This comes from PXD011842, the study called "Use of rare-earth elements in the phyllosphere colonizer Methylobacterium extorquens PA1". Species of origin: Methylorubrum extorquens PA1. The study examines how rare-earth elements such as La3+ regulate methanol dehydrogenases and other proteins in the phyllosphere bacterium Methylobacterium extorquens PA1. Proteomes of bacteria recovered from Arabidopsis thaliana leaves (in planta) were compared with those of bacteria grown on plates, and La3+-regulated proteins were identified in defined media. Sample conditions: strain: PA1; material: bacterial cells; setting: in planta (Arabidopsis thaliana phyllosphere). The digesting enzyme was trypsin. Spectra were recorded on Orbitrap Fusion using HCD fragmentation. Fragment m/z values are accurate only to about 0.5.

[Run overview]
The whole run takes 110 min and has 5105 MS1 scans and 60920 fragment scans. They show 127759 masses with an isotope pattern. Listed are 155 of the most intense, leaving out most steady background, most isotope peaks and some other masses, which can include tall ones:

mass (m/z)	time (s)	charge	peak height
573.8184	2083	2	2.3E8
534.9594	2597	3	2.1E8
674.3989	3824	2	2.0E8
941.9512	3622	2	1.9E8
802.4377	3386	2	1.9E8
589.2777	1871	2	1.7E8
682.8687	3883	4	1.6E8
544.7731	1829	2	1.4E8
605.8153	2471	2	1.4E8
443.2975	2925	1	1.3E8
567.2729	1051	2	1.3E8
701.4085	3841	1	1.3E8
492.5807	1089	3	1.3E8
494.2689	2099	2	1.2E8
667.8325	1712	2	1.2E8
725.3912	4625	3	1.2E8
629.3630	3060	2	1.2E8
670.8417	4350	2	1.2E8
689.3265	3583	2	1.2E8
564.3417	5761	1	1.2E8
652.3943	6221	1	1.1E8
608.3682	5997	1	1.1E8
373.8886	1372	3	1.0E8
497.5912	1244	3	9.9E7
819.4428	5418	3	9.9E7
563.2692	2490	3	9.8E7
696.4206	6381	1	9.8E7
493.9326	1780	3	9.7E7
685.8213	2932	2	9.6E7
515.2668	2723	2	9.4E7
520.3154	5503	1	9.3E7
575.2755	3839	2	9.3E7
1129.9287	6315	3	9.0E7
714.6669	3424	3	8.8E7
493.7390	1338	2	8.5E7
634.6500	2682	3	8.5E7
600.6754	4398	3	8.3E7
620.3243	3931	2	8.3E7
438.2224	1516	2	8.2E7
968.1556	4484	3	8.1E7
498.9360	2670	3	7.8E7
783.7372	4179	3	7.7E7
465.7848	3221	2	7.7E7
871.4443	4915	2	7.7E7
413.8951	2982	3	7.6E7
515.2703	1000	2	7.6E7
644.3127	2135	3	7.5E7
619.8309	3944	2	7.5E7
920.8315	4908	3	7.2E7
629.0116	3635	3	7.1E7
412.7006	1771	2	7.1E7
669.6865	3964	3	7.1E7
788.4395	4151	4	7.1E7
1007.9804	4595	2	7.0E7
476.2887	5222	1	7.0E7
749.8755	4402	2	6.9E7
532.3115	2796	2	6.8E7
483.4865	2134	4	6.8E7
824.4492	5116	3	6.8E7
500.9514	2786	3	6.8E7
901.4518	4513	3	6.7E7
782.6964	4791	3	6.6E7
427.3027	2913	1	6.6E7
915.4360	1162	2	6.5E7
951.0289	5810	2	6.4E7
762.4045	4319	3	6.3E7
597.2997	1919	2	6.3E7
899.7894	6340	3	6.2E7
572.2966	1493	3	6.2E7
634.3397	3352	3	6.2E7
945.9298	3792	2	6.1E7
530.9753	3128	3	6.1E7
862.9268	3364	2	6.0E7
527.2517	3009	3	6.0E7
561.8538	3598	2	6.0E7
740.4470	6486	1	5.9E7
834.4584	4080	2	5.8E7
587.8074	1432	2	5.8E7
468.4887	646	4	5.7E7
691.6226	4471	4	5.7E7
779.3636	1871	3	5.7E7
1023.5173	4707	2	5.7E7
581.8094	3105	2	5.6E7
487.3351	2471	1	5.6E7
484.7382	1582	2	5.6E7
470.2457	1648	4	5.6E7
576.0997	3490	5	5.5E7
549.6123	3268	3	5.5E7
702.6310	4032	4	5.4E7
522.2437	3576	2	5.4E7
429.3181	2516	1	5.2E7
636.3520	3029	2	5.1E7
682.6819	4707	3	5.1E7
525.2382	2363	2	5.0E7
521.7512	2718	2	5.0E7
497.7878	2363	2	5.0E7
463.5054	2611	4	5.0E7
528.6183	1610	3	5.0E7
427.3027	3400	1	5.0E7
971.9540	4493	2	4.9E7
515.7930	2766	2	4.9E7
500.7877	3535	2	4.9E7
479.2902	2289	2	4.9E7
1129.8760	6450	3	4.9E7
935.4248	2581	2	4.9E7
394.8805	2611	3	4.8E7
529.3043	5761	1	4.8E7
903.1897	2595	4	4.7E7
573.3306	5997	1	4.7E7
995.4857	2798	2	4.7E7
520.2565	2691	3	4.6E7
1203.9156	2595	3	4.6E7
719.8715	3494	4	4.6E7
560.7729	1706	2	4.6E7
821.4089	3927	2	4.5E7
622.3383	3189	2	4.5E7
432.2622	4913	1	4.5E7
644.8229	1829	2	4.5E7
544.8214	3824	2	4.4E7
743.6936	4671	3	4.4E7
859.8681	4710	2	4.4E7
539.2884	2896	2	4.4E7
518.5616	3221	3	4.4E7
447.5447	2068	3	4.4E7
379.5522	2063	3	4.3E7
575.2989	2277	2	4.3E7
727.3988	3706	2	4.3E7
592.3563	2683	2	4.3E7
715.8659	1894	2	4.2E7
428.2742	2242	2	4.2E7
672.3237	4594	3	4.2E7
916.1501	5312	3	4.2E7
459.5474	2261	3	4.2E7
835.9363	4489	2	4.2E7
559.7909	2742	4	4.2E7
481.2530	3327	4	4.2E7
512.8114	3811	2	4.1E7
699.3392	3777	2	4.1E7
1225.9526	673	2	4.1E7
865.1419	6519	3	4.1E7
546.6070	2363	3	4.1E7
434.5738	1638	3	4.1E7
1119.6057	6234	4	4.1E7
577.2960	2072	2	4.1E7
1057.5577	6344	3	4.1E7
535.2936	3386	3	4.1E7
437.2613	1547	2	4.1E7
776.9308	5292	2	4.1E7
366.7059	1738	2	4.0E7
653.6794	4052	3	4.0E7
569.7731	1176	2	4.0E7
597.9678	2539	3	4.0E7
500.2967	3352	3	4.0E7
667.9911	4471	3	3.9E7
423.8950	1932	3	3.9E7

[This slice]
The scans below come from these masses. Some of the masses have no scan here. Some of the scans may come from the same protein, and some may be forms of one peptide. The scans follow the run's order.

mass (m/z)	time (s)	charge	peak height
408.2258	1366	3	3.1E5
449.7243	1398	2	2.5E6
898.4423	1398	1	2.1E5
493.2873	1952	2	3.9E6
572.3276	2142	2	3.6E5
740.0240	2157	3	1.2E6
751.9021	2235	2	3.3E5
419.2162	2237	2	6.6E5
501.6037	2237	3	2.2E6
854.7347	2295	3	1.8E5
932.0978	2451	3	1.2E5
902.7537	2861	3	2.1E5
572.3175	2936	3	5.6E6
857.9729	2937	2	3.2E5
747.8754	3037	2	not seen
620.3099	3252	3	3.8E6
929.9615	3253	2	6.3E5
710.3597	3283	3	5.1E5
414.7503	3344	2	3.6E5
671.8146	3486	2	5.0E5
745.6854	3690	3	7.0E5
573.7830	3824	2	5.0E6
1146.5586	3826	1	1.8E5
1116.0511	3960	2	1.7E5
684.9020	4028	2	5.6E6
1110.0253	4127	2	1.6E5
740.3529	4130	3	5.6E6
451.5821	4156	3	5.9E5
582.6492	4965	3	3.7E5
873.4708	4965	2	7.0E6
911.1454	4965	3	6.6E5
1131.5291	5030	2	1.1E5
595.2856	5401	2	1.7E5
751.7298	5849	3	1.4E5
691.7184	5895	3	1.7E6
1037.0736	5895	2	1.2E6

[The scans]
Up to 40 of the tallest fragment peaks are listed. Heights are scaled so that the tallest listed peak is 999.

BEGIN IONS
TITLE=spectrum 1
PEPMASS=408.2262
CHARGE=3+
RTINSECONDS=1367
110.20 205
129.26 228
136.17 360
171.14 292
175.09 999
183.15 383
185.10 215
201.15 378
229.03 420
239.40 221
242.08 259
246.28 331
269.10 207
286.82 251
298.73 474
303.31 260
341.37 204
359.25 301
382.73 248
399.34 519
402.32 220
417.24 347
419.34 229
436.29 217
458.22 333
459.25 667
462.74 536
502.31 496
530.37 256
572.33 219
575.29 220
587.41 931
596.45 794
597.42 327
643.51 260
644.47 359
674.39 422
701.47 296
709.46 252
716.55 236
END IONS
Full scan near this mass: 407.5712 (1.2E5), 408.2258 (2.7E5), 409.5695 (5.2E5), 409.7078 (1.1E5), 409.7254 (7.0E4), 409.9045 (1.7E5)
Best match: LNASQIHNAVR - 95%
Fragment annotation: 110.20 (imm. H), 175.09 (y1), 298.73 (y5^2+), 382.73 (b7^2+), 402.32 (prec-H2O^3+), 419.34 (y7^2+), 459.25 (y4), 462.74 (y8^2+), 596.45 (y5), 597.42 (y5 iso1), 709.46 (y6)

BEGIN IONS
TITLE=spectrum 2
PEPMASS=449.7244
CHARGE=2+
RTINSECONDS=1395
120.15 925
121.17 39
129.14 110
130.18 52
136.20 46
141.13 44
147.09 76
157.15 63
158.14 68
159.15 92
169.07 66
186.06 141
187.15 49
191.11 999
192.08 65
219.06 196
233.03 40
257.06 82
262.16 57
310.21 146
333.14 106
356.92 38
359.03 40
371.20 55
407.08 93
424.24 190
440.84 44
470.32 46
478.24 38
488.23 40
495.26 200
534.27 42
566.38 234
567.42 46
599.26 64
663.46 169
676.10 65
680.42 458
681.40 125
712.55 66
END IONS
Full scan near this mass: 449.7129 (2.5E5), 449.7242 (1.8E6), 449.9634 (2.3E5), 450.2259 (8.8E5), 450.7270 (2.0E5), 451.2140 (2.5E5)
Best match: AFNAANYK - 99%
Fragment annotation: 120.15 (imm. F), 129.14 (y1-H2O), 136.20 (imm. Y), 147.09 (y1), 191.11 (a2), 219.06 (b2), 310.21 (y2), 333.14 (b3), 424.24 (y3), 440.84 (prec-H2O^2+), 478.24 (y4-NH3), 495.26 (y4), 566.38 (y5), 567.42 (y5 iso1), 680.42 (y6), 681.40 (y6 iso1)

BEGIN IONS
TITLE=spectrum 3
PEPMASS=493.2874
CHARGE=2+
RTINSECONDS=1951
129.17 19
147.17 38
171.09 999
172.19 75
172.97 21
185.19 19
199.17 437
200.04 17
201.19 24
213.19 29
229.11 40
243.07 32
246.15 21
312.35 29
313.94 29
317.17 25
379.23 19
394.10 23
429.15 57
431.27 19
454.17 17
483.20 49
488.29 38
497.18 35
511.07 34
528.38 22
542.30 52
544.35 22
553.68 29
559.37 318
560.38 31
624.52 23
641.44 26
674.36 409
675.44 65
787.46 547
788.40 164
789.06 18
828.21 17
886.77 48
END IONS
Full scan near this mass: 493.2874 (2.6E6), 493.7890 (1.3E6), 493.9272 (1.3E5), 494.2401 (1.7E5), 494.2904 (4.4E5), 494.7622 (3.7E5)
Best match: VVIDAGNAVK - 99%
Fragment annotation: 129.17 (y1-H2O), 147.17 (y1), 171.09 (a2), 199.17 (b2), 229.11 (y2-NH3), 246.15 (y2), 312.35 (b3), 317.17 (y3), 431.27 (y4), 488.29 (y5), 542.30 (y6-NH3), 559.37 (y6), 560.38 (y6 iso1), 641.44 (a7), 674.36 (y7), 675.44 (y7 iso1), 787.46 (y8), 788.40 (y8 iso1)

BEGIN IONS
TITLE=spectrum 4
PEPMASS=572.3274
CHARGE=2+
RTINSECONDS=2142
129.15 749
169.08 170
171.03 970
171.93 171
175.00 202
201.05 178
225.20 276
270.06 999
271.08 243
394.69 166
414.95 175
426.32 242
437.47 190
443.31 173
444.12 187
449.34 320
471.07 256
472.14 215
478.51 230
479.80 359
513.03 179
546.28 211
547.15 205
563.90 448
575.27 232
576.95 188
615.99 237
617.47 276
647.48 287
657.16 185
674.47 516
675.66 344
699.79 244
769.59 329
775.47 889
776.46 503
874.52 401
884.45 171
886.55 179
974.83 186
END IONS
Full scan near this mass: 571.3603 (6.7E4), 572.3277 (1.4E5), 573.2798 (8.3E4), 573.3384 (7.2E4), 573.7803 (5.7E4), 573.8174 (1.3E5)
Best match: VAVVTGAGSGIGR - 99%
Fragment annotation: 171.03 (b2), 175.00 (y1), 270.06 (b3), 546.28 (y6), 617.47 (y7), 674.47 (y8), 775.47 (y9), 776.46 (y9 iso1), 874.52 (y10)

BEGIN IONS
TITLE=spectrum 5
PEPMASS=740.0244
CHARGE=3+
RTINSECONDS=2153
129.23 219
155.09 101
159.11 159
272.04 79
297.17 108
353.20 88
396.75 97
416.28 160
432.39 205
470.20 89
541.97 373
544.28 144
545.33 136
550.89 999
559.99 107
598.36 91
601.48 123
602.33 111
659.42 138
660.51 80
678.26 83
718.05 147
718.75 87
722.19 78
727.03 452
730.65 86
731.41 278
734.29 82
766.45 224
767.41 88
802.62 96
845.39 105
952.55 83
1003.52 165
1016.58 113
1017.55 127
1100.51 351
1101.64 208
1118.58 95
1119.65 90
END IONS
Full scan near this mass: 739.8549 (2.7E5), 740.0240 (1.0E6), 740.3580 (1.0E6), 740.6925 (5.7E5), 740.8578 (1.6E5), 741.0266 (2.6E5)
Best match: PAKPGDEAPPGTPGTGENLC(+57.02)PR - 99%
Fragment annotation: 272.04 (y2), 297.17 (b3), 432.39 (b9^2+ or y3), 545.33 (y4), 550.89 (y10^2+ or b12-H2O^2+), 559.99 (b12^2+), 601.48 (y11^2+), 659.42 (y5), 718.05 (y14-H2O^2+), 727.03 (y14^2+), 734.29 (prec-H2O^3+), 766.45 (b8), 767.41 (b8 iso1), 845.39 (y7), 952.55 (y19-H2O^2+), 1003.52 (y9), 1016.58 (y20-H2O^2+), 1017.55 (b11), 1100.51 (y10), 1101.64 (y10 iso1), 1118.58 (b12)

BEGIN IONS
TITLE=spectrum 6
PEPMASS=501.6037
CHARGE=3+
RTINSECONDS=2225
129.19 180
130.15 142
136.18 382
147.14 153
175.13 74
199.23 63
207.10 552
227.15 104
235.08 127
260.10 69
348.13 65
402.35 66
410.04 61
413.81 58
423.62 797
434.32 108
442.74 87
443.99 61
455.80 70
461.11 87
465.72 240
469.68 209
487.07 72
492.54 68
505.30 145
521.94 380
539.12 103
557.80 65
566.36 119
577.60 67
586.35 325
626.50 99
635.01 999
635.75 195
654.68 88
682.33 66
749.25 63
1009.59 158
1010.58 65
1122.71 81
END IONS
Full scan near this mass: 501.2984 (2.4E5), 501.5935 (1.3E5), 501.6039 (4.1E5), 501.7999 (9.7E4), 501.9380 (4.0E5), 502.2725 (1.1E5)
Best match: AYPELGRENAAALK - 99%
Fragment annotation: 136.18 (imm. Y), 147.14 (y1), 207.10 (a2), 235.08 (b2), 260.10 (y2), 402.35 (y4), 423.62 (y12^3+), 461.11 (b4), 465.72 (y9^2+), 521.94 (y10^2+), 586.35 (y11^2+), 635.01 (y12^2+)

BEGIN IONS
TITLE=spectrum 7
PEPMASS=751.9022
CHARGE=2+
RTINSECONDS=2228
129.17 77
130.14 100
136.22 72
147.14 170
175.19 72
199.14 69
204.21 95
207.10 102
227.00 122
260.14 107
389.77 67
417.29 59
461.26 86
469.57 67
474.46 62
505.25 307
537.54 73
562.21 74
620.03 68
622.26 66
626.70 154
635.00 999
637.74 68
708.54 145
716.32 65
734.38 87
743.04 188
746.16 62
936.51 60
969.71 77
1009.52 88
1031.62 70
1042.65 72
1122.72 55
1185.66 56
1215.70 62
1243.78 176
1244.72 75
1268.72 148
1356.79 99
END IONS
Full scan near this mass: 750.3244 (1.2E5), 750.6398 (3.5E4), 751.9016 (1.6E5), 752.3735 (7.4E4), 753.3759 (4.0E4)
Same neutral mass as scan 6, in a different charge state and at about the same time. The peaks in common include scan 6's b4, y1, y2 and y12^2+.
Best match: AYPELGRENAAALK - 90%
Fragment annotation: 129.17 (y1-H2O), 130.14 (y1-NH3), 136.22 (imm. Y), 147.14 (y1), 207.10 (a2), 260.14 (y2), 461.26 (b4), 635.00 (y12^2+), 743.04 (prec-H2O^2+), 1042.65 (y10), 1215.70 (a12), 1243.78 (b12), 1244.72 (b12 iso1), 1268.72 (y12), 1356.79 (b13)

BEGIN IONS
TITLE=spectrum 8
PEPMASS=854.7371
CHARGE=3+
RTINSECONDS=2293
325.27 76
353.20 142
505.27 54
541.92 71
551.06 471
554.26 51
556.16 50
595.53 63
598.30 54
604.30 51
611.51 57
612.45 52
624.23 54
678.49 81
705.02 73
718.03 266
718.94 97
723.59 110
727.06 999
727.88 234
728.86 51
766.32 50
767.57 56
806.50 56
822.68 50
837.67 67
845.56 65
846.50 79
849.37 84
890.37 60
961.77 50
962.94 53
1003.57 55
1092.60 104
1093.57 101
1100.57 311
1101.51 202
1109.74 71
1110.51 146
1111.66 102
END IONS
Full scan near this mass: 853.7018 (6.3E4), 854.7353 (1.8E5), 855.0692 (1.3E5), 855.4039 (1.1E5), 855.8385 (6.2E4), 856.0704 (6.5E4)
Relative to scan 5, this peptide measures about 344.14 Da heavier. The peaks in common include scan 5's y7, y9, y10 and y14^2+. Shifted by that mass: scan 5's b8 to 1110.51 (b11 here).
Best match: QSEPAKPGDEAPPGTPGTGENLC(+57.02)PR - 90%
Fragment annotation: 551.06 (y10^2+), 604.30 (b12^2+), 678.49 (y13^2+), 718.03 (y14-H2O^2+), 727.06 (y14^2+), 845.56 (y7), 961.77 (y19^2+), 1003.57 (y9), 1092.60 (b11-H2O), 1100.57 (y10), 1101.51 (y10 iso1), 1109.74 (y22^2+), 1110.51 (b11), 1111.66 (b11 iso1)

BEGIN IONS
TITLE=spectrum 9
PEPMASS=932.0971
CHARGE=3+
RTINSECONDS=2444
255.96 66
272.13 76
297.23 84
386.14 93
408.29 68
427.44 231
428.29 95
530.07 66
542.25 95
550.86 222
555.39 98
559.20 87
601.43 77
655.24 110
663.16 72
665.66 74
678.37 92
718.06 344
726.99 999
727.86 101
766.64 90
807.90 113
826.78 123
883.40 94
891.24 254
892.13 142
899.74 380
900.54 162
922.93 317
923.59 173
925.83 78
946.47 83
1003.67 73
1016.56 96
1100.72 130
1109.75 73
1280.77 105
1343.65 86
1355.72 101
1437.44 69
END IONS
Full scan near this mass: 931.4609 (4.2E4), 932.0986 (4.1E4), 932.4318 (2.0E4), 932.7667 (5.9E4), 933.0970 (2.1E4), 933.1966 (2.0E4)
Against scan 8, this peptide measures about 232.08 Da heavier. The peaks in common include that scan's y10^2+, y13^2+, y14^2+ and y22^2+.
Best match: MTQSEPAKPGDEAPPGTPGTGENLC(+57.02)PR - 90%
Fragment annotation: 272.13 (y2), 550.86 (y10^2+), 559.20 (b5-H2O), 601.43 (y11^2+), 678.37 (y13^2+), 718.06 (y14-H2O^2+), 726.99 (y14^2+), 826.78 (y16^2+), 946.47 (y8), 1016.56 (y20-H2O^2+), 1100.72 (y22-H2O^2+ or y10), 1109.75 (y22^2+), 1355.72 (y13)

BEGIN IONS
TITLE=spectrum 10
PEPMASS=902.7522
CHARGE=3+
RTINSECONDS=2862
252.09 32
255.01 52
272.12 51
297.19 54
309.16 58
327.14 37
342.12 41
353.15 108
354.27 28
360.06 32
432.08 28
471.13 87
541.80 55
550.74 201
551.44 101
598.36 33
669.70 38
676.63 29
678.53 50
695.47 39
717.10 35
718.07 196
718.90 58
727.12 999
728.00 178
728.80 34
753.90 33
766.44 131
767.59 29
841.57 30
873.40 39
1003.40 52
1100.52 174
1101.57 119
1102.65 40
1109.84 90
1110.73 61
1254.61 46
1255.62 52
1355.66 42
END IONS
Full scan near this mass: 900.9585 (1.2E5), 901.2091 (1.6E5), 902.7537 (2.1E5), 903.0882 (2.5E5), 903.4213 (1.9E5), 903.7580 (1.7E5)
Best match: (+43.01)-TQSEPAKPGDEAPPGTPGTGENLC(+57.02)PR - 40%
Fragment annotation: 272.12 (y2), 342.12 (b3-H2O), 360.06 (b3), 432.08 (y3), 471.13 (b4-H2O), 550.74 (y10^2+), 718.07 (y14-H2O^2+), 727.12 (y14^2+), 1003.40 (y9), 1100.52 (y10), 1101.57 (y10 iso1), 1109.84 (y22^2+), 1254.61 (b12), 1355.66 (y13)

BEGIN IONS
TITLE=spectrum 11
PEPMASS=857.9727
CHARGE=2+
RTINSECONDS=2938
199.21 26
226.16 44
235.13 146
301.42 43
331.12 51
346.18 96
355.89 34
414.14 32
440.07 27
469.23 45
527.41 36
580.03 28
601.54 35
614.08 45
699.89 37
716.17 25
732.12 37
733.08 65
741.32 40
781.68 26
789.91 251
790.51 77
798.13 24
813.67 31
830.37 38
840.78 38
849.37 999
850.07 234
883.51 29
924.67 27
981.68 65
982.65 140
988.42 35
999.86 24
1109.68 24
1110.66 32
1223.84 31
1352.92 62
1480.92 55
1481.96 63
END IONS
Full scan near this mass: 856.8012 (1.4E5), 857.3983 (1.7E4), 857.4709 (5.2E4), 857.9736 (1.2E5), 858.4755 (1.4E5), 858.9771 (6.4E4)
Best match: HPEELKPLVEELGPK - 90%
Fragment annotation: 226.16 (y2-H2O), 235.13 (b2), 301.42 (y3), 346.18 (b3-H2O), 789.91 (y14^2+), 813.67 (b7-H2O), 849.37 (prec-H2O^2+), 981.68 (y9), 1109.68 (y10), 1480.92 (y13), 1481.96 (y13 iso1)

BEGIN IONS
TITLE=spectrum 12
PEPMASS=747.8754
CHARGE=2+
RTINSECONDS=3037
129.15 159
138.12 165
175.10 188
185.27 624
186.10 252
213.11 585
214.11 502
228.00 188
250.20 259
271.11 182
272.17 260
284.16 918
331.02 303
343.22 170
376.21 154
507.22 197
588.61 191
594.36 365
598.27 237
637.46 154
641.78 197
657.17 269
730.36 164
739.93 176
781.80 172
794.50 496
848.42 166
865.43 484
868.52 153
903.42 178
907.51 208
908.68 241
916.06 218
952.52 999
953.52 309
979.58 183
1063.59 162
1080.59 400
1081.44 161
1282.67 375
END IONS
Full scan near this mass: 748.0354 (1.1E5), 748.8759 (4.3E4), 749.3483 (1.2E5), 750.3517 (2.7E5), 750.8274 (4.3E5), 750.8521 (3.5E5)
Best match: LVAMQSASLSMNSR - 99%
Fragment annotation: 175.10 (y1), 185.27 (a2), 213.11 (b2), 284.16 (b3), 376.21 (y3), 507.22 (y4), 594.36 (y5), 641.78 (y12^2+), 794.50 (y7), 848.42 (y8-NH3), 865.43 (y8), 952.52 (y9), 953.52 (y9 iso1), 1063.59 (y10-NH3), 1080.59 (y10), 1081.44 (y10 iso1), 1282.67 (y12)

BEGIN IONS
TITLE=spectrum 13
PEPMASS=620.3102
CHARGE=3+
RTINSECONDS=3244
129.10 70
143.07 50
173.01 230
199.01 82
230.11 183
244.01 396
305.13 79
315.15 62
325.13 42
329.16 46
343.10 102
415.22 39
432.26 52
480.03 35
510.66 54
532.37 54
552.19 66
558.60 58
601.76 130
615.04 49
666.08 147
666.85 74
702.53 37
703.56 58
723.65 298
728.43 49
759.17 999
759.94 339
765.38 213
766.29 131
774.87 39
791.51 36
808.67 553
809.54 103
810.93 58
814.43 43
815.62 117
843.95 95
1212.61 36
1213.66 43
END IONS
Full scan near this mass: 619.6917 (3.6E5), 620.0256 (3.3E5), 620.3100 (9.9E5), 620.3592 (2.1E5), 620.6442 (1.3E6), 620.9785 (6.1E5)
Best match: DGAVADEVERDGIGAVSAK - 99%
Fragment annotation: 129.10 (y1-H2O), 173.01 (b2), 244.01 (b3), 305.13 (y3), 315.15 (a4), 343.10 (b4), 532.37 (y6), 601.76 (y12^2+), 666.08 (y13^2+), 702.53 (y8), 723.65 (y14^2+), 728.43 (b15^2+), 759.17 (y15^2+), 808.67 (y16^2+), 843.95 (y17^2+)

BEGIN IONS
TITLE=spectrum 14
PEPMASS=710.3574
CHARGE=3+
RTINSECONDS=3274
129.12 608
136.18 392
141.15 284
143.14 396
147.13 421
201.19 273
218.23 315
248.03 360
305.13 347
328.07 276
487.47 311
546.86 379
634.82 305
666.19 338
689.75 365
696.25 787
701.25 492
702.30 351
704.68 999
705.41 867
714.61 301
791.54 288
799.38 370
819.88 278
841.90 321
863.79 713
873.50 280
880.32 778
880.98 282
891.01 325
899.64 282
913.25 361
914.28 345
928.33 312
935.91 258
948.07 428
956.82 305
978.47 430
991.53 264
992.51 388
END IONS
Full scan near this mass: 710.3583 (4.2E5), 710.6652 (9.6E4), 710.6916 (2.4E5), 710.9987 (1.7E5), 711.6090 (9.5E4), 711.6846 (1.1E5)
Best match: no peptide assigned

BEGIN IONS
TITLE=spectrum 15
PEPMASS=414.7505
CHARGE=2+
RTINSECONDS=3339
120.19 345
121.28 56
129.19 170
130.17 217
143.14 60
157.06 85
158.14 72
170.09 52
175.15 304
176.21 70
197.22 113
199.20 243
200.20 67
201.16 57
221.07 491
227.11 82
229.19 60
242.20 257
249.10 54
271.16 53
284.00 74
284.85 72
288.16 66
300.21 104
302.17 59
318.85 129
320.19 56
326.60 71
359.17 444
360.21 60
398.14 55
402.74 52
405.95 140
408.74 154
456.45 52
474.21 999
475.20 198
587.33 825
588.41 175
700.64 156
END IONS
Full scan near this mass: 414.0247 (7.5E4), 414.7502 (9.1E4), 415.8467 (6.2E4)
Best match: GALLDALR - 99%
Fragment annotation: 129.19 (b2), 157.06 (y1-H2O), 175.15 (y1), 242.20 (b3), 271.16 (y2-NH3), 288.16 (y2), 359.17 (y3), 360.21 (y3 iso1), 405.95 (prec-H2O^2+), 474.21 (y4), 475.20 (y4 iso1), 587.33 (y5), 588.41 (y5 iso1), 700.64 (y6)

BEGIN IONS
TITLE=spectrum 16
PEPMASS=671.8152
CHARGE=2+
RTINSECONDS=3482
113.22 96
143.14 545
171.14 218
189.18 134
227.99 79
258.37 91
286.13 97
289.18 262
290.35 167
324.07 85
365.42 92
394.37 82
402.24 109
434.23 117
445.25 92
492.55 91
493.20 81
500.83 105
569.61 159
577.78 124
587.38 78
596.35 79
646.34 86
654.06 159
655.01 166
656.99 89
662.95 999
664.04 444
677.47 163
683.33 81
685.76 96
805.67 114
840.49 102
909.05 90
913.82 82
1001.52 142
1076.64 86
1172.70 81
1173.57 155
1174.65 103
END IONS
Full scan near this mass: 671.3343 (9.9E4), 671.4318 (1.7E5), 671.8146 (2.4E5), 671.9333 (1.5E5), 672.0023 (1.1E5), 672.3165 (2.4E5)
Best match: AVGDC(+57.02)YFQIGGR - 99%
Fragment annotation: 143.14 (a2), 171.14 (b2), 227.99 (b3), 289.18 (y3), 402.24 (y4), 500.83 (y8^2+), 577.78 (y10-H2O^2+), 662.95 (prec-H2O^2+), 677.47 (y6), 840.49 (y7)

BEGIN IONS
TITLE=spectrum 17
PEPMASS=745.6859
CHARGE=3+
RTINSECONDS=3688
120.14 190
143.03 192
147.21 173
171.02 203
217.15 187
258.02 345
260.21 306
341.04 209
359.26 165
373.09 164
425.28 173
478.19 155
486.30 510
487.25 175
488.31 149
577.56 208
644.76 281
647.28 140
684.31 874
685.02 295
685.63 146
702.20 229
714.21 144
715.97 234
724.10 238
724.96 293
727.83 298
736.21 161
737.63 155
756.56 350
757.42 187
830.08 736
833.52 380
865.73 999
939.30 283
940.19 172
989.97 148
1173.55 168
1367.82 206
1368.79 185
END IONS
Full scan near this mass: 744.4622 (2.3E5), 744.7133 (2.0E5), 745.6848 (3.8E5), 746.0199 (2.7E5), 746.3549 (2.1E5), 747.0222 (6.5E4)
Best match: AADTFAM(+15.99)GSPGFGHDLSAPELK - 99%
Fragment annotation: 120.14 (imm. F), 143.03 (b2), 147.21 (y1), 258.02 (b3), 260.21 (y2), 341.04 (b4-H2O), 359.26 (b4), 478.19 (a5), 486.30 (y4), 487.25 (y4 iso1), 577.56 (y17^3+ or b6), 684.31 (y13^2+), 724.10 (b7), 727.83 (y14^2+), 756.56 (y15^2+), 830.08 (y16^2+), 865.73 (y17^2+), 939.30 (y18^2+), 1367.82 (y13), 1368.79 (y13 iso1)

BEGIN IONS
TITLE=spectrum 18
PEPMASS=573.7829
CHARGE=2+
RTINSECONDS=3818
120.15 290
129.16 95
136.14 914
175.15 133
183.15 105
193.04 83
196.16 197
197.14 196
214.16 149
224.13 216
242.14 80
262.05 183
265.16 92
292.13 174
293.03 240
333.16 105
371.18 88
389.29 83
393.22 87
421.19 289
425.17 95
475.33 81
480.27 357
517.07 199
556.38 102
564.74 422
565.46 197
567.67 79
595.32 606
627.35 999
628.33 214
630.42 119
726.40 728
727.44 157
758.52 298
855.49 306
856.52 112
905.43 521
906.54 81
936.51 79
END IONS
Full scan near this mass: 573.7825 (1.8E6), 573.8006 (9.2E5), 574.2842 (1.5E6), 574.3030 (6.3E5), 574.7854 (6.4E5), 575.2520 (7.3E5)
Best match: AGYEVFFASR - 99%
Fragment annotation: 120.15 (imm. F), 129.16 (b2), 136.14 (imm. Y), 175.15 (y1), 262.05 (y2), 292.13 (b3), 333.16 (y3), 393.22 (a4), 421.19 (b4), 480.27 (y4), 564.74 (prec-H2O^2+), 627.35 (y5), 628.33 (y5 iso1), 726.40 (y6), 727.44 (y6 iso1), 855.49 (y7), 856.52 (y7 iso1)

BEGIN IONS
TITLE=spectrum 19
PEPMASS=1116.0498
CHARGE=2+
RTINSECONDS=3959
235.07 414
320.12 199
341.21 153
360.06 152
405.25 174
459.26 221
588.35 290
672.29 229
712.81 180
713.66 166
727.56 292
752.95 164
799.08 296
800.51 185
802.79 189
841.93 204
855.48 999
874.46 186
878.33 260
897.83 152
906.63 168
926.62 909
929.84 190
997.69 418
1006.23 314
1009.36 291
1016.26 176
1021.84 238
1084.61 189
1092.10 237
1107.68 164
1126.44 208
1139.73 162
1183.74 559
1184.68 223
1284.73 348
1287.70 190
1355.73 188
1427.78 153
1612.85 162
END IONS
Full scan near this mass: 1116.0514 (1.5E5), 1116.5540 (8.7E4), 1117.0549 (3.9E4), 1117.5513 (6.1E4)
Best match: AYVGLDADAATGEAAPAVEVANR - 99%
Fragment annotation: 235.07 (b2), 360.06 (y3), 459.26 (y4), 588.35 (y5), 672.29 (b7-H2O), 855.48 (y8), 926.62 (y9), 997.69 (y10), 1126.44 (y11), 1183.74 (y12), 1184.68 (y12 iso1), 1284.73 (y13), 1287.70 (b14-H2O), 1355.73 (y14), 1612.85 (y17)

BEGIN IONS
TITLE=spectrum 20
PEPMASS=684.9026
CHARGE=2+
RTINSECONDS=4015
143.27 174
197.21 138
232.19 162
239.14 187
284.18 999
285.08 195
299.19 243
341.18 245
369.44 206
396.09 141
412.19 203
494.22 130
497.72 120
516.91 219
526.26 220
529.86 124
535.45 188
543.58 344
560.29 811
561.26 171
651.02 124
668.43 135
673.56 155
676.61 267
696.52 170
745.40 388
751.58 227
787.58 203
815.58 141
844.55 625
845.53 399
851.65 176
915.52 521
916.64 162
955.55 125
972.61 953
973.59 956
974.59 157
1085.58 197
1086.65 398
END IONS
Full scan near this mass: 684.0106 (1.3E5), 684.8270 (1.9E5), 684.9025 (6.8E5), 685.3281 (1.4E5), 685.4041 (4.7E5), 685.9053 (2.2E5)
Best match: IGIIGAGNIGGTLGR - 99%
Fragment annotation: 143.27 (a2), 232.19 (y2), 284.18 (b3), 543.58 (y12^2+), 560.29 (y6), 561.26 (y6 iso1), 668.43 (a8), 673.56 (y7), 696.52 (b8), 787.58 (y8), 844.55 (y9), 845.53 (y9 iso1), 915.52 (y10), 916.64 (y10 iso1), 955.55 (y11-NH3), 972.61 (y11), 1085.58 (y12)

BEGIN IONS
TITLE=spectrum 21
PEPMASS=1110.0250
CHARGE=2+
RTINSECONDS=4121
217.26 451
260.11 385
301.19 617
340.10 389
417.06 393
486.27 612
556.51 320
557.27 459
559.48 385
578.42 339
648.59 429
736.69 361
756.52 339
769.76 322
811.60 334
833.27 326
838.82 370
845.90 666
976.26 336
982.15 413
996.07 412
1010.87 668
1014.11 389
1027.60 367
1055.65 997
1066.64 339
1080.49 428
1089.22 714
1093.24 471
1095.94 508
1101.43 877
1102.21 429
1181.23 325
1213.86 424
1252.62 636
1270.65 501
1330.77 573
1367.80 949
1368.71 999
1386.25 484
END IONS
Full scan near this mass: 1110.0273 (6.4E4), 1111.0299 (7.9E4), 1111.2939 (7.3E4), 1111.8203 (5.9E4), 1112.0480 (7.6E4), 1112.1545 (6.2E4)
Compared with scan 17, this peptide measures about 16.00 Da lighter. The peaks in common include scan 17's y2, y4, y13 and y15^2+.
Best match: AADTFAMGSPGFGHDLSAPELK - 90%
Fragment annotation: 260.11 (y2), 486.27 (y4), 557.27 (y5), 756.52 (y15^2+), 1066.64 (y10), 1101.43 (prec-H2O^2+), 1213.86 (y11), 1270.65 (y12), 1367.80 (y13), 1368.71 (y13 iso1)

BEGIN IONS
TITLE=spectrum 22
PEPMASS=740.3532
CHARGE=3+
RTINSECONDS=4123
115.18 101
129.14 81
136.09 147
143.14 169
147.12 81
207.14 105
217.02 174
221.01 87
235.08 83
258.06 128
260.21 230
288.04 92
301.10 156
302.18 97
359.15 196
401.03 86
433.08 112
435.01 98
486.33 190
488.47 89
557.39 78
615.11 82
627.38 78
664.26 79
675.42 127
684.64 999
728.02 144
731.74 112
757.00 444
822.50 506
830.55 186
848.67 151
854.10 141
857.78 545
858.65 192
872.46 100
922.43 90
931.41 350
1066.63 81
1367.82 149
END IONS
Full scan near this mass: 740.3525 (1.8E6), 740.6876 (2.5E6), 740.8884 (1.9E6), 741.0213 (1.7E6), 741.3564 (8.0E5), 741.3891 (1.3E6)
The same neutral mass as scan 21, at another charge and at about the same time. Recurring here: that scan's y2, y4, y5, y10 and y13.
Best match: AADTFAMGSPGFGHDLSAPELK - 99%
Fragment annotation: 115.18 (a2), 129.14 (y1-H2O), 143.14 (b2), 147.12 (y1), 258.06 (b3), 260.21 (y2), 359.15 (b4), 486.33 (y4), 557.39 (y5), 675.42 (y13-H2O^2+), 684.64 (y13^2+), 728.02 (y14^2+), 731.74 (b15^2+), 857.78 (y17^2+), 872.46 (y8), 922.43 (y18-NH3^2+ or y18-H2O^2+), 931.41 (y18^2+ or b10-H2O), 1066.63 (y10), 1367.82 (y13)

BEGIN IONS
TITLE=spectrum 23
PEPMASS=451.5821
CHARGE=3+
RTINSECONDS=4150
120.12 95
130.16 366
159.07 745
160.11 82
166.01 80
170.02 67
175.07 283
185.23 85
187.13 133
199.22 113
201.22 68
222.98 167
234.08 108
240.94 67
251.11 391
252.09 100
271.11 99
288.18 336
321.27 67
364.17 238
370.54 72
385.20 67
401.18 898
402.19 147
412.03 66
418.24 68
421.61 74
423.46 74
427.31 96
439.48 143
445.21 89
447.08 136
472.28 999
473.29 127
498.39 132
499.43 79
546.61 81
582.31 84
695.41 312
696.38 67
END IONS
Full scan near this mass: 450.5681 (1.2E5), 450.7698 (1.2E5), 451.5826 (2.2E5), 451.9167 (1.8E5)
Best match: LHITDDWALLR - 99%
Fragment annotation: 159.07 (imm. W), 175.07 (y1), 201.22 (y3^2+), 251.11 (b2), 271.11 (y2-NH3), 288.18 (y2), 364.17 (b3), 401.18 (y3), 402.19 (y3 iso1), 445.21 (y7^2+), 472.28 (y4), 473.29 (y4 iso1), 695.41 (b6), 696.38 (b6 iso1)

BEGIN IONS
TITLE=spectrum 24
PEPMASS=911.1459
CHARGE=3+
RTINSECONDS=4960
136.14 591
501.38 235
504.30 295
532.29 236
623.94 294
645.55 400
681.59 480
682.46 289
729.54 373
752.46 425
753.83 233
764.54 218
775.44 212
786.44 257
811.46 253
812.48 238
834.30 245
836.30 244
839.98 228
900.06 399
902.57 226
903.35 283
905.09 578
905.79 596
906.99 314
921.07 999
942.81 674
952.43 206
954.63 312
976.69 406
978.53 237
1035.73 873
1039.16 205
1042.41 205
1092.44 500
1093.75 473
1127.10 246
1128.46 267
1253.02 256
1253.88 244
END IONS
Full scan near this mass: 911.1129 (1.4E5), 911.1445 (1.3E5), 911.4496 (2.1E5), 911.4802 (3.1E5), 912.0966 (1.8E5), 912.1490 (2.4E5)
Best match: unknown

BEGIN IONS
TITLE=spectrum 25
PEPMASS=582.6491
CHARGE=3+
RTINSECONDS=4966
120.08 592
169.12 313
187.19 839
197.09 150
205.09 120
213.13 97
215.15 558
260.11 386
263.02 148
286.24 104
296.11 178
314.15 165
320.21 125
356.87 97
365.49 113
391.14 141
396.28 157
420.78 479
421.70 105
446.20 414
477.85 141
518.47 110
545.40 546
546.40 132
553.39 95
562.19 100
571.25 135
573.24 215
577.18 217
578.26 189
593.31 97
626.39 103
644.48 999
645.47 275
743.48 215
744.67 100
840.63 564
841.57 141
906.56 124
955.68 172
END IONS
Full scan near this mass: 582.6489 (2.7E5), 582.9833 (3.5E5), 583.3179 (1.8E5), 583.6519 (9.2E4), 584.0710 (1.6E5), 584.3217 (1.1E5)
Best match: TLVSDAGFDPVVVGELK - 99%
Fragment annotation: 120.08 (imm. F), 187.19 (a2), 197.09 (b2-H2O), 215.15 (b2), 260.11 (y2), 286.24 (a3), 296.11 (b3-H2O), 314.15 (b3), 396.28 (b8^2+), 420.78 (y8^2+), 446.20 (y4), 545.40 (y5), 546.40 (y5 iso1), 626.39 (b7-H2O or y6-H2O), 644.48 (y6), 645.47 (y6 iso1), 743.48 (y7), 744.67 (y7 iso1), 840.63 (y8), 841.57 (y8 iso1), 906.56 (b9), 955.68 (y9)

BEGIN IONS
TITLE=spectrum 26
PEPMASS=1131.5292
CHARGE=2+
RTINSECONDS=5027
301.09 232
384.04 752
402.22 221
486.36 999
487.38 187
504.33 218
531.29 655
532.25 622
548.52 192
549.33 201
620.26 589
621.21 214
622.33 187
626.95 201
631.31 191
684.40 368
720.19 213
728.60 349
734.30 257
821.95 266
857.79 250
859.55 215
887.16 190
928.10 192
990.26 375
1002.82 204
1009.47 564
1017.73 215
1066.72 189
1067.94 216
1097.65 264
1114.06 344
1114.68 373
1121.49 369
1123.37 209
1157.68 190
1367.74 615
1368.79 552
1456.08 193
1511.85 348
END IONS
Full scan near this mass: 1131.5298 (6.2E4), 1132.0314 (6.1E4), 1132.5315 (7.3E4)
Best match: (+43.01)-AADTFAMGSPGFGHDLSAPELK - 40%
Fragment annotation: 301.09 (b3), 402.22 (b4), 486.36 (y4), 487.38 (y4 iso1), 531.29 (b5-H2O), 549.33 (b5), 620.26 (b6), 621.21 (b6 iso1), 626.95 (y12-H2O^2+), 684.40 (y13^2+), 734.30 (b7-NH3), 821.95 (y16^2+), 857.79 (y17^2+), 1009.47 (y9), 1066.72 (y10), 1123.37 (prec-NH3^2+), 1367.74 (y13), 1368.79 (y13 iso1), 1511.85 (y15)

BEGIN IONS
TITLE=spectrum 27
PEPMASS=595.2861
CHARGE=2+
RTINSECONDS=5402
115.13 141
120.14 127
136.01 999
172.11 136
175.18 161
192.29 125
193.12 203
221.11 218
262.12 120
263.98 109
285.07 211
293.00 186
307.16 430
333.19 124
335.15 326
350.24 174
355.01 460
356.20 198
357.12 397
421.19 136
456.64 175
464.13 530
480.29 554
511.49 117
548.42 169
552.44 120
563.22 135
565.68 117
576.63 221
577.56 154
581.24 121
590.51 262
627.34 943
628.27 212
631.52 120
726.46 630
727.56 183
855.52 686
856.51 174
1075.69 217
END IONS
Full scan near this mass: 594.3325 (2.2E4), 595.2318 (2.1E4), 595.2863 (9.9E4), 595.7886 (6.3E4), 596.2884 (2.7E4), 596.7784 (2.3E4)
Relative to scan 18, this peptide measures about 43.01 Da heavier. The peaks in common include that scan's y1, y2, y3, y4, y5, y6 and y7. Moved by the same mass: that scan's b2 to 172.11, b3 to 335.15, b4 to 464.13.
Best match: (+43.01)-AGYEVFFASR - 90%
Fragment annotation: 115.13 (b1), 120.14 (imm. F), 136.01 (imm. Y), 172.11 (b2), 175.18 (y1), 262.12 (y2), 307.16 (a3), 333.19 (y3), 335.15 (b3), 464.13 (b4), 480.29 (y4), 563.22 (b5), 627.34 (y5), 628.27 (y5 iso1), 726.46 (y6), 727.56 (y6 iso1), 855.52 (y7), 856.51 (y7 iso1), 1075.69 (y9)

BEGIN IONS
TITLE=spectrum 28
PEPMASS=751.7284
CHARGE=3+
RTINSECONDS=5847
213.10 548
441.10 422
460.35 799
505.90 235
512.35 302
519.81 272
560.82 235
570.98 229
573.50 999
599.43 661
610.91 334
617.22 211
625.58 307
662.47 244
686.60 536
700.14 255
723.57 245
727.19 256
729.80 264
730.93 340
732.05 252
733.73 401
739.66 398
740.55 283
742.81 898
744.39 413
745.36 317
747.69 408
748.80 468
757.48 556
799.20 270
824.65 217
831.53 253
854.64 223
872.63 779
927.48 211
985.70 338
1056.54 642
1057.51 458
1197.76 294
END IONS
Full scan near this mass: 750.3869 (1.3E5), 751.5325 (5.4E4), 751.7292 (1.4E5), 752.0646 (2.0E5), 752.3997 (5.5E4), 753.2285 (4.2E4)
Best match: QLDRDEIGEPDLDALLATLR - 90%
Fragment annotation: 460.35 (y4), 519.81 (b9-H2O^2+), 573.50 (y5), 599.43 (y11^2+), 686.60 (y6), 748.80 (b13^2+ or y14^2+), 757.48 (b6), 854.64 (y8-H2O), 872.63 (y8), 927.48 (b8), 985.70 (y9), 1056.54 (b9), 1057.51 (b9 iso1), 1197.76 (y11)

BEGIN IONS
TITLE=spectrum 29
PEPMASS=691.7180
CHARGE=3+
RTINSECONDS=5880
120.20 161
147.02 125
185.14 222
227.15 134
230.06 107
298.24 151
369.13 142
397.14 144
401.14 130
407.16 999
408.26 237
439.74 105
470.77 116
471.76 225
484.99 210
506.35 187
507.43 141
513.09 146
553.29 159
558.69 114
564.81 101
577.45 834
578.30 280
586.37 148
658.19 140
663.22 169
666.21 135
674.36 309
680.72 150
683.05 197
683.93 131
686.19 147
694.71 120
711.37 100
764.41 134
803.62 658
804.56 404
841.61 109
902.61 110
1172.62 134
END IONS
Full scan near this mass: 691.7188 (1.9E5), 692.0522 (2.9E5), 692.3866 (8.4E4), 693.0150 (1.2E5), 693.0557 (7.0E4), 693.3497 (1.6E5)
Best match: AGTPAEAIAFGNAVLIAVPYK - 90%
Fragment annotation: 120.20 (imm. F), 147.02 (y1), 230.06 (b3), 407.16 (y3), 408.26 (y3 iso1), 484.99 (b11-H2O^2+), 506.35 (y4), 577.45 (y5), 578.30 (y5 iso1), 586.37 (b13^2+), 711.37 (b8), 764.41 (b9-H2O), 803.62 (y7), 804.56 (y7 iso1), 902.61 (y8)

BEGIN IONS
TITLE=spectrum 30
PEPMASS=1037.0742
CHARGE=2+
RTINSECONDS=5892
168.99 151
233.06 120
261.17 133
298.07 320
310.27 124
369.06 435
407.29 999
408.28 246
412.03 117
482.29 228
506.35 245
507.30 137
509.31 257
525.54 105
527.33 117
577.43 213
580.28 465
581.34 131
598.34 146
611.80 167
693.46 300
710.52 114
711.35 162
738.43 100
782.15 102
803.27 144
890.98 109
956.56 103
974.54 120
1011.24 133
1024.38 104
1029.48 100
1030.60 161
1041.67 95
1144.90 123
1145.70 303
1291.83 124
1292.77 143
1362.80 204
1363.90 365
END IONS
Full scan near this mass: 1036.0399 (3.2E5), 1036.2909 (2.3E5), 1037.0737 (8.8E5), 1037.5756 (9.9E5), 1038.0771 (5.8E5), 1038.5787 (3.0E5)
Same neutral mass as scan 29, in a different charge state and at about the same time. Recurring here: that scan's b8, y3, y4 and y5.
Best match: AGTPAEAIAFGNAVLIAVPYK - 99%
Fragment annotation: 310.27 (y2), 407.29 (y3), 408.28 (y3 iso1), 506.35 (y4), 509.31 (b6-H2O), 527.33 (b6), 577.43 (y5), 580.28 (b7-H2O), 581.34 (b7-H2O iso1), 598.34 (b7), 693.46 (b8-H2O), 711.35 (b8), 738.43 (y14^2+), 956.56 (y9-NH3), 1144.90 (y11), 1291.83 (y12), 1362.80 (y13)

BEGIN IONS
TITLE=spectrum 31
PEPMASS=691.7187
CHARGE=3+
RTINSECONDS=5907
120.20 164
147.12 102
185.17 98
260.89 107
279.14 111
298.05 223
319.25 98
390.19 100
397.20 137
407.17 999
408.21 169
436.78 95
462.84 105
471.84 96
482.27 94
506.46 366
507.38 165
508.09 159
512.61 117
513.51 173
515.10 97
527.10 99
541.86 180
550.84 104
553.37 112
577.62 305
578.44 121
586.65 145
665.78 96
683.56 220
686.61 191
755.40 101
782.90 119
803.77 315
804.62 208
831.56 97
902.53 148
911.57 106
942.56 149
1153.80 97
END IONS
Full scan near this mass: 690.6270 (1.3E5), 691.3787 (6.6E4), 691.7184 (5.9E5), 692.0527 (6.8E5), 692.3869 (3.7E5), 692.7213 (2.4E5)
Same neutral mass as scan 30, in a different charge state and at about the same time. Recurring here: scan 30's y3, y4 and y5.
Best match: AGTPAEAIAFGNAVLIAVPYK - 90%
Fragment annotation: 120.20 (imm. F), 147.12 (y1), 407.17 (y3), 408.21 (y3 iso1), 506.46 (y4), 507.38 (y4 iso1), 550.84 (b12^2+), 577.62 (y5), 578.44 (y5 iso1), 586.65 (b13^2+), 683.56 (b15-H2O^2+ or a8), 803.77 (y7), 804.62 (y7 iso1), 902.53 (y8), 911.57 (b10-H2O), 1153.80 (b13-H2O)

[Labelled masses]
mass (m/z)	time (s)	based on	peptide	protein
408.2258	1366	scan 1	LNASQIHNAVR	Phosphoenolpyruvate carboxylase (A0A2N9AJ52)
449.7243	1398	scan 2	AFNAANYK	NADP oxidoreductase (A0A1S1P4N8)
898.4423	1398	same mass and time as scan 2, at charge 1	AFNAANYK	NADP oxidoreductase (A0A1S1P4N8)
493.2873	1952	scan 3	VVIDAGNAVK	NADP oxidoreductase (A0A1S1P4N8)
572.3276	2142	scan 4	VAVVTGAGSGIGR	SDR family oxidoreductase (A0AAX3WDN3)
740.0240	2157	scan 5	PAKPGDEAPPGTPGTGENLC(+57.02)PR	Chaperone protein DnaJ (B7KUZ5)
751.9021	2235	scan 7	AYPELGRENAAALK	NADP oxidoreductase (A0A1S1P4N8)
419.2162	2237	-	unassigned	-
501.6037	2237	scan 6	AYPELGRENAAALK	NADP oxidoreductase (A0A1S1P4N8)
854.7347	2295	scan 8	QSEPAKPGDEAPPGTPGTGENLC(+57.02)PR	Chaperone protein DnaJ (B7KUZ5)
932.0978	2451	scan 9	MTQSEPAKPGDEAPPGTPGTGENLC(+57.02)PR	Chaperone protein DnaJ (B7KUZ5)
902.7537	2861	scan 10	(+43.01)-TQSEPAKPGDEAPPGTPGTGENLC(+57.02)PR (only a guess)	Chaperone protein DnaJ (B7KUZ5), if the peptide is right
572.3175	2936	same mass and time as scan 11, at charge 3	HPEELKPLVEELGPK	NADP oxidoreductase (A0A1S1P4N8)
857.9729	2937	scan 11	HPEELKPLVEELGPK	NADP oxidoreductase (A0A1S1P4N8)
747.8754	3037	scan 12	LVAMQSASLSMNSR	Serine protease (A0A1S1P1S9)
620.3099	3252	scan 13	DGAVADEVERDGIGAVSAK	NADP oxidoreductase (A0A1S1P4N8)
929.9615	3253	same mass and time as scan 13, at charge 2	DGAVADEVERDGIGAVSAK	NADP oxidoreductase (A0A1S1P4N8)
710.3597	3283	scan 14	unassigned	-
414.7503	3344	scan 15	GALLDALR	Serine protease (A0A1S1P1S9)
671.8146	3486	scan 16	AVGDC(+57.02)YFQIGGR	Serine protease (A0A1S1P1S9)
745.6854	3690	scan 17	AADTFAM(+15.99)GSPGFGHDLSAPELK	NADP oxidoreductase (A0A1S1P4N8)
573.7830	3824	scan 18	AGYEVFFASR	NADP oxidoreductase (A0A1S1P4N8)
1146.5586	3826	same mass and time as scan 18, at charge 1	AGYEVFFASR	NADP oxidoreductase (A0A1S1P4N8)
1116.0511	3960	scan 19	AYVGLDADAATGEAAPAVEVANR	Phosphoenolpyruvate carboxylase (A0A2N9AJ52)
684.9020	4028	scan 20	IGIIGAGNIGGTLGR	NADP oxidoreductase (A0A1S1P4N8)
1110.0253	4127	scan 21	AADTFAMGSPGFGHDLSAPELK	NADP oxidoreductase (A0A1S1P4N8)
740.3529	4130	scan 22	AADTFAMGSPGFGHDLSAPELK	NADP oxidoreductase (A0A1S1P4N8)
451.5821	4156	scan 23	LHITDDWALLR	Serine protease (A0A1S1P1S9)
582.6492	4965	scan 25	TLVSDAGFDPVVVGELK	NADP oxidoreductase (A0A1S1P4N8)
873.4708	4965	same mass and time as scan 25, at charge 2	TLVSDAGFDPVVVGELK	NADP oxidoreductase (A0A1S1P4N8)
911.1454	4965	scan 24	unassigned	-
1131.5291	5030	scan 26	(+43.01)-AADTFAMGSPGFGHDLSAPELK (only a guess)	NADP oxidoreductase (A0A1S1P4N8), if the peptide is right
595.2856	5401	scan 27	(+43.01)-AGYEVFFASR	NADP oxidoreductase (A0A1S1P4N8)
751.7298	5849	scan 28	QLDRDEIGEPDLDALLATLR	Phosphoenolpyruvate carboxylase (A0A2N9AJ52)
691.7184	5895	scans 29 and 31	AGTPAEAIAFGNAVLIAVPYK	NADP oxidoreductase (A0A1S1P4N8)
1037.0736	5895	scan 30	AGTPAEAIAFGNAVLIAVPYK	NADP oxidoreductase (A0A1S1P4N8)

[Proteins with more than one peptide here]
- Scans 1, 19 and 28: 3 peptides of Phosphoenolpyruvate carboxylase (TK0001_0777, A0A2N9AJ52, Methylorubrum extorquens). These scans cover residues 68-87, 100-122 and 384-394 of its 983 residues.
- Scans 2, 3, 6, 7, 11, 13, 17, 18, 20, 21, 22, 25, 27, 29, 30 and 31: 10 peptides of NADP oxidoreductase (BK022_13760, A0A1S1P4N8, Methylorubrum extorquens). These scans cover residues 40-54, 59-83, 86-120, 123-132, 135-153, 163-170 and 200-238 of its 245 residues. Scan 26 may belong here too.
- Scans 5, 8 and 9: 3 peptides of Chaperone protein DnaJ (Mchl_5172, B7KUZ5, Methylorubrum extorquens). These scans cover residues 1-27 of its 55 residues. Scan 10 may belong here too.
- Scans 12, 15, 16 and 23: 4 peptides of Serine protease (BK022_08940, A0A1S1P1S9, Methylorubrum extorquens). These scans cover residues 121-132, 152-162, 248-261 and 278-285 of its 297 residues.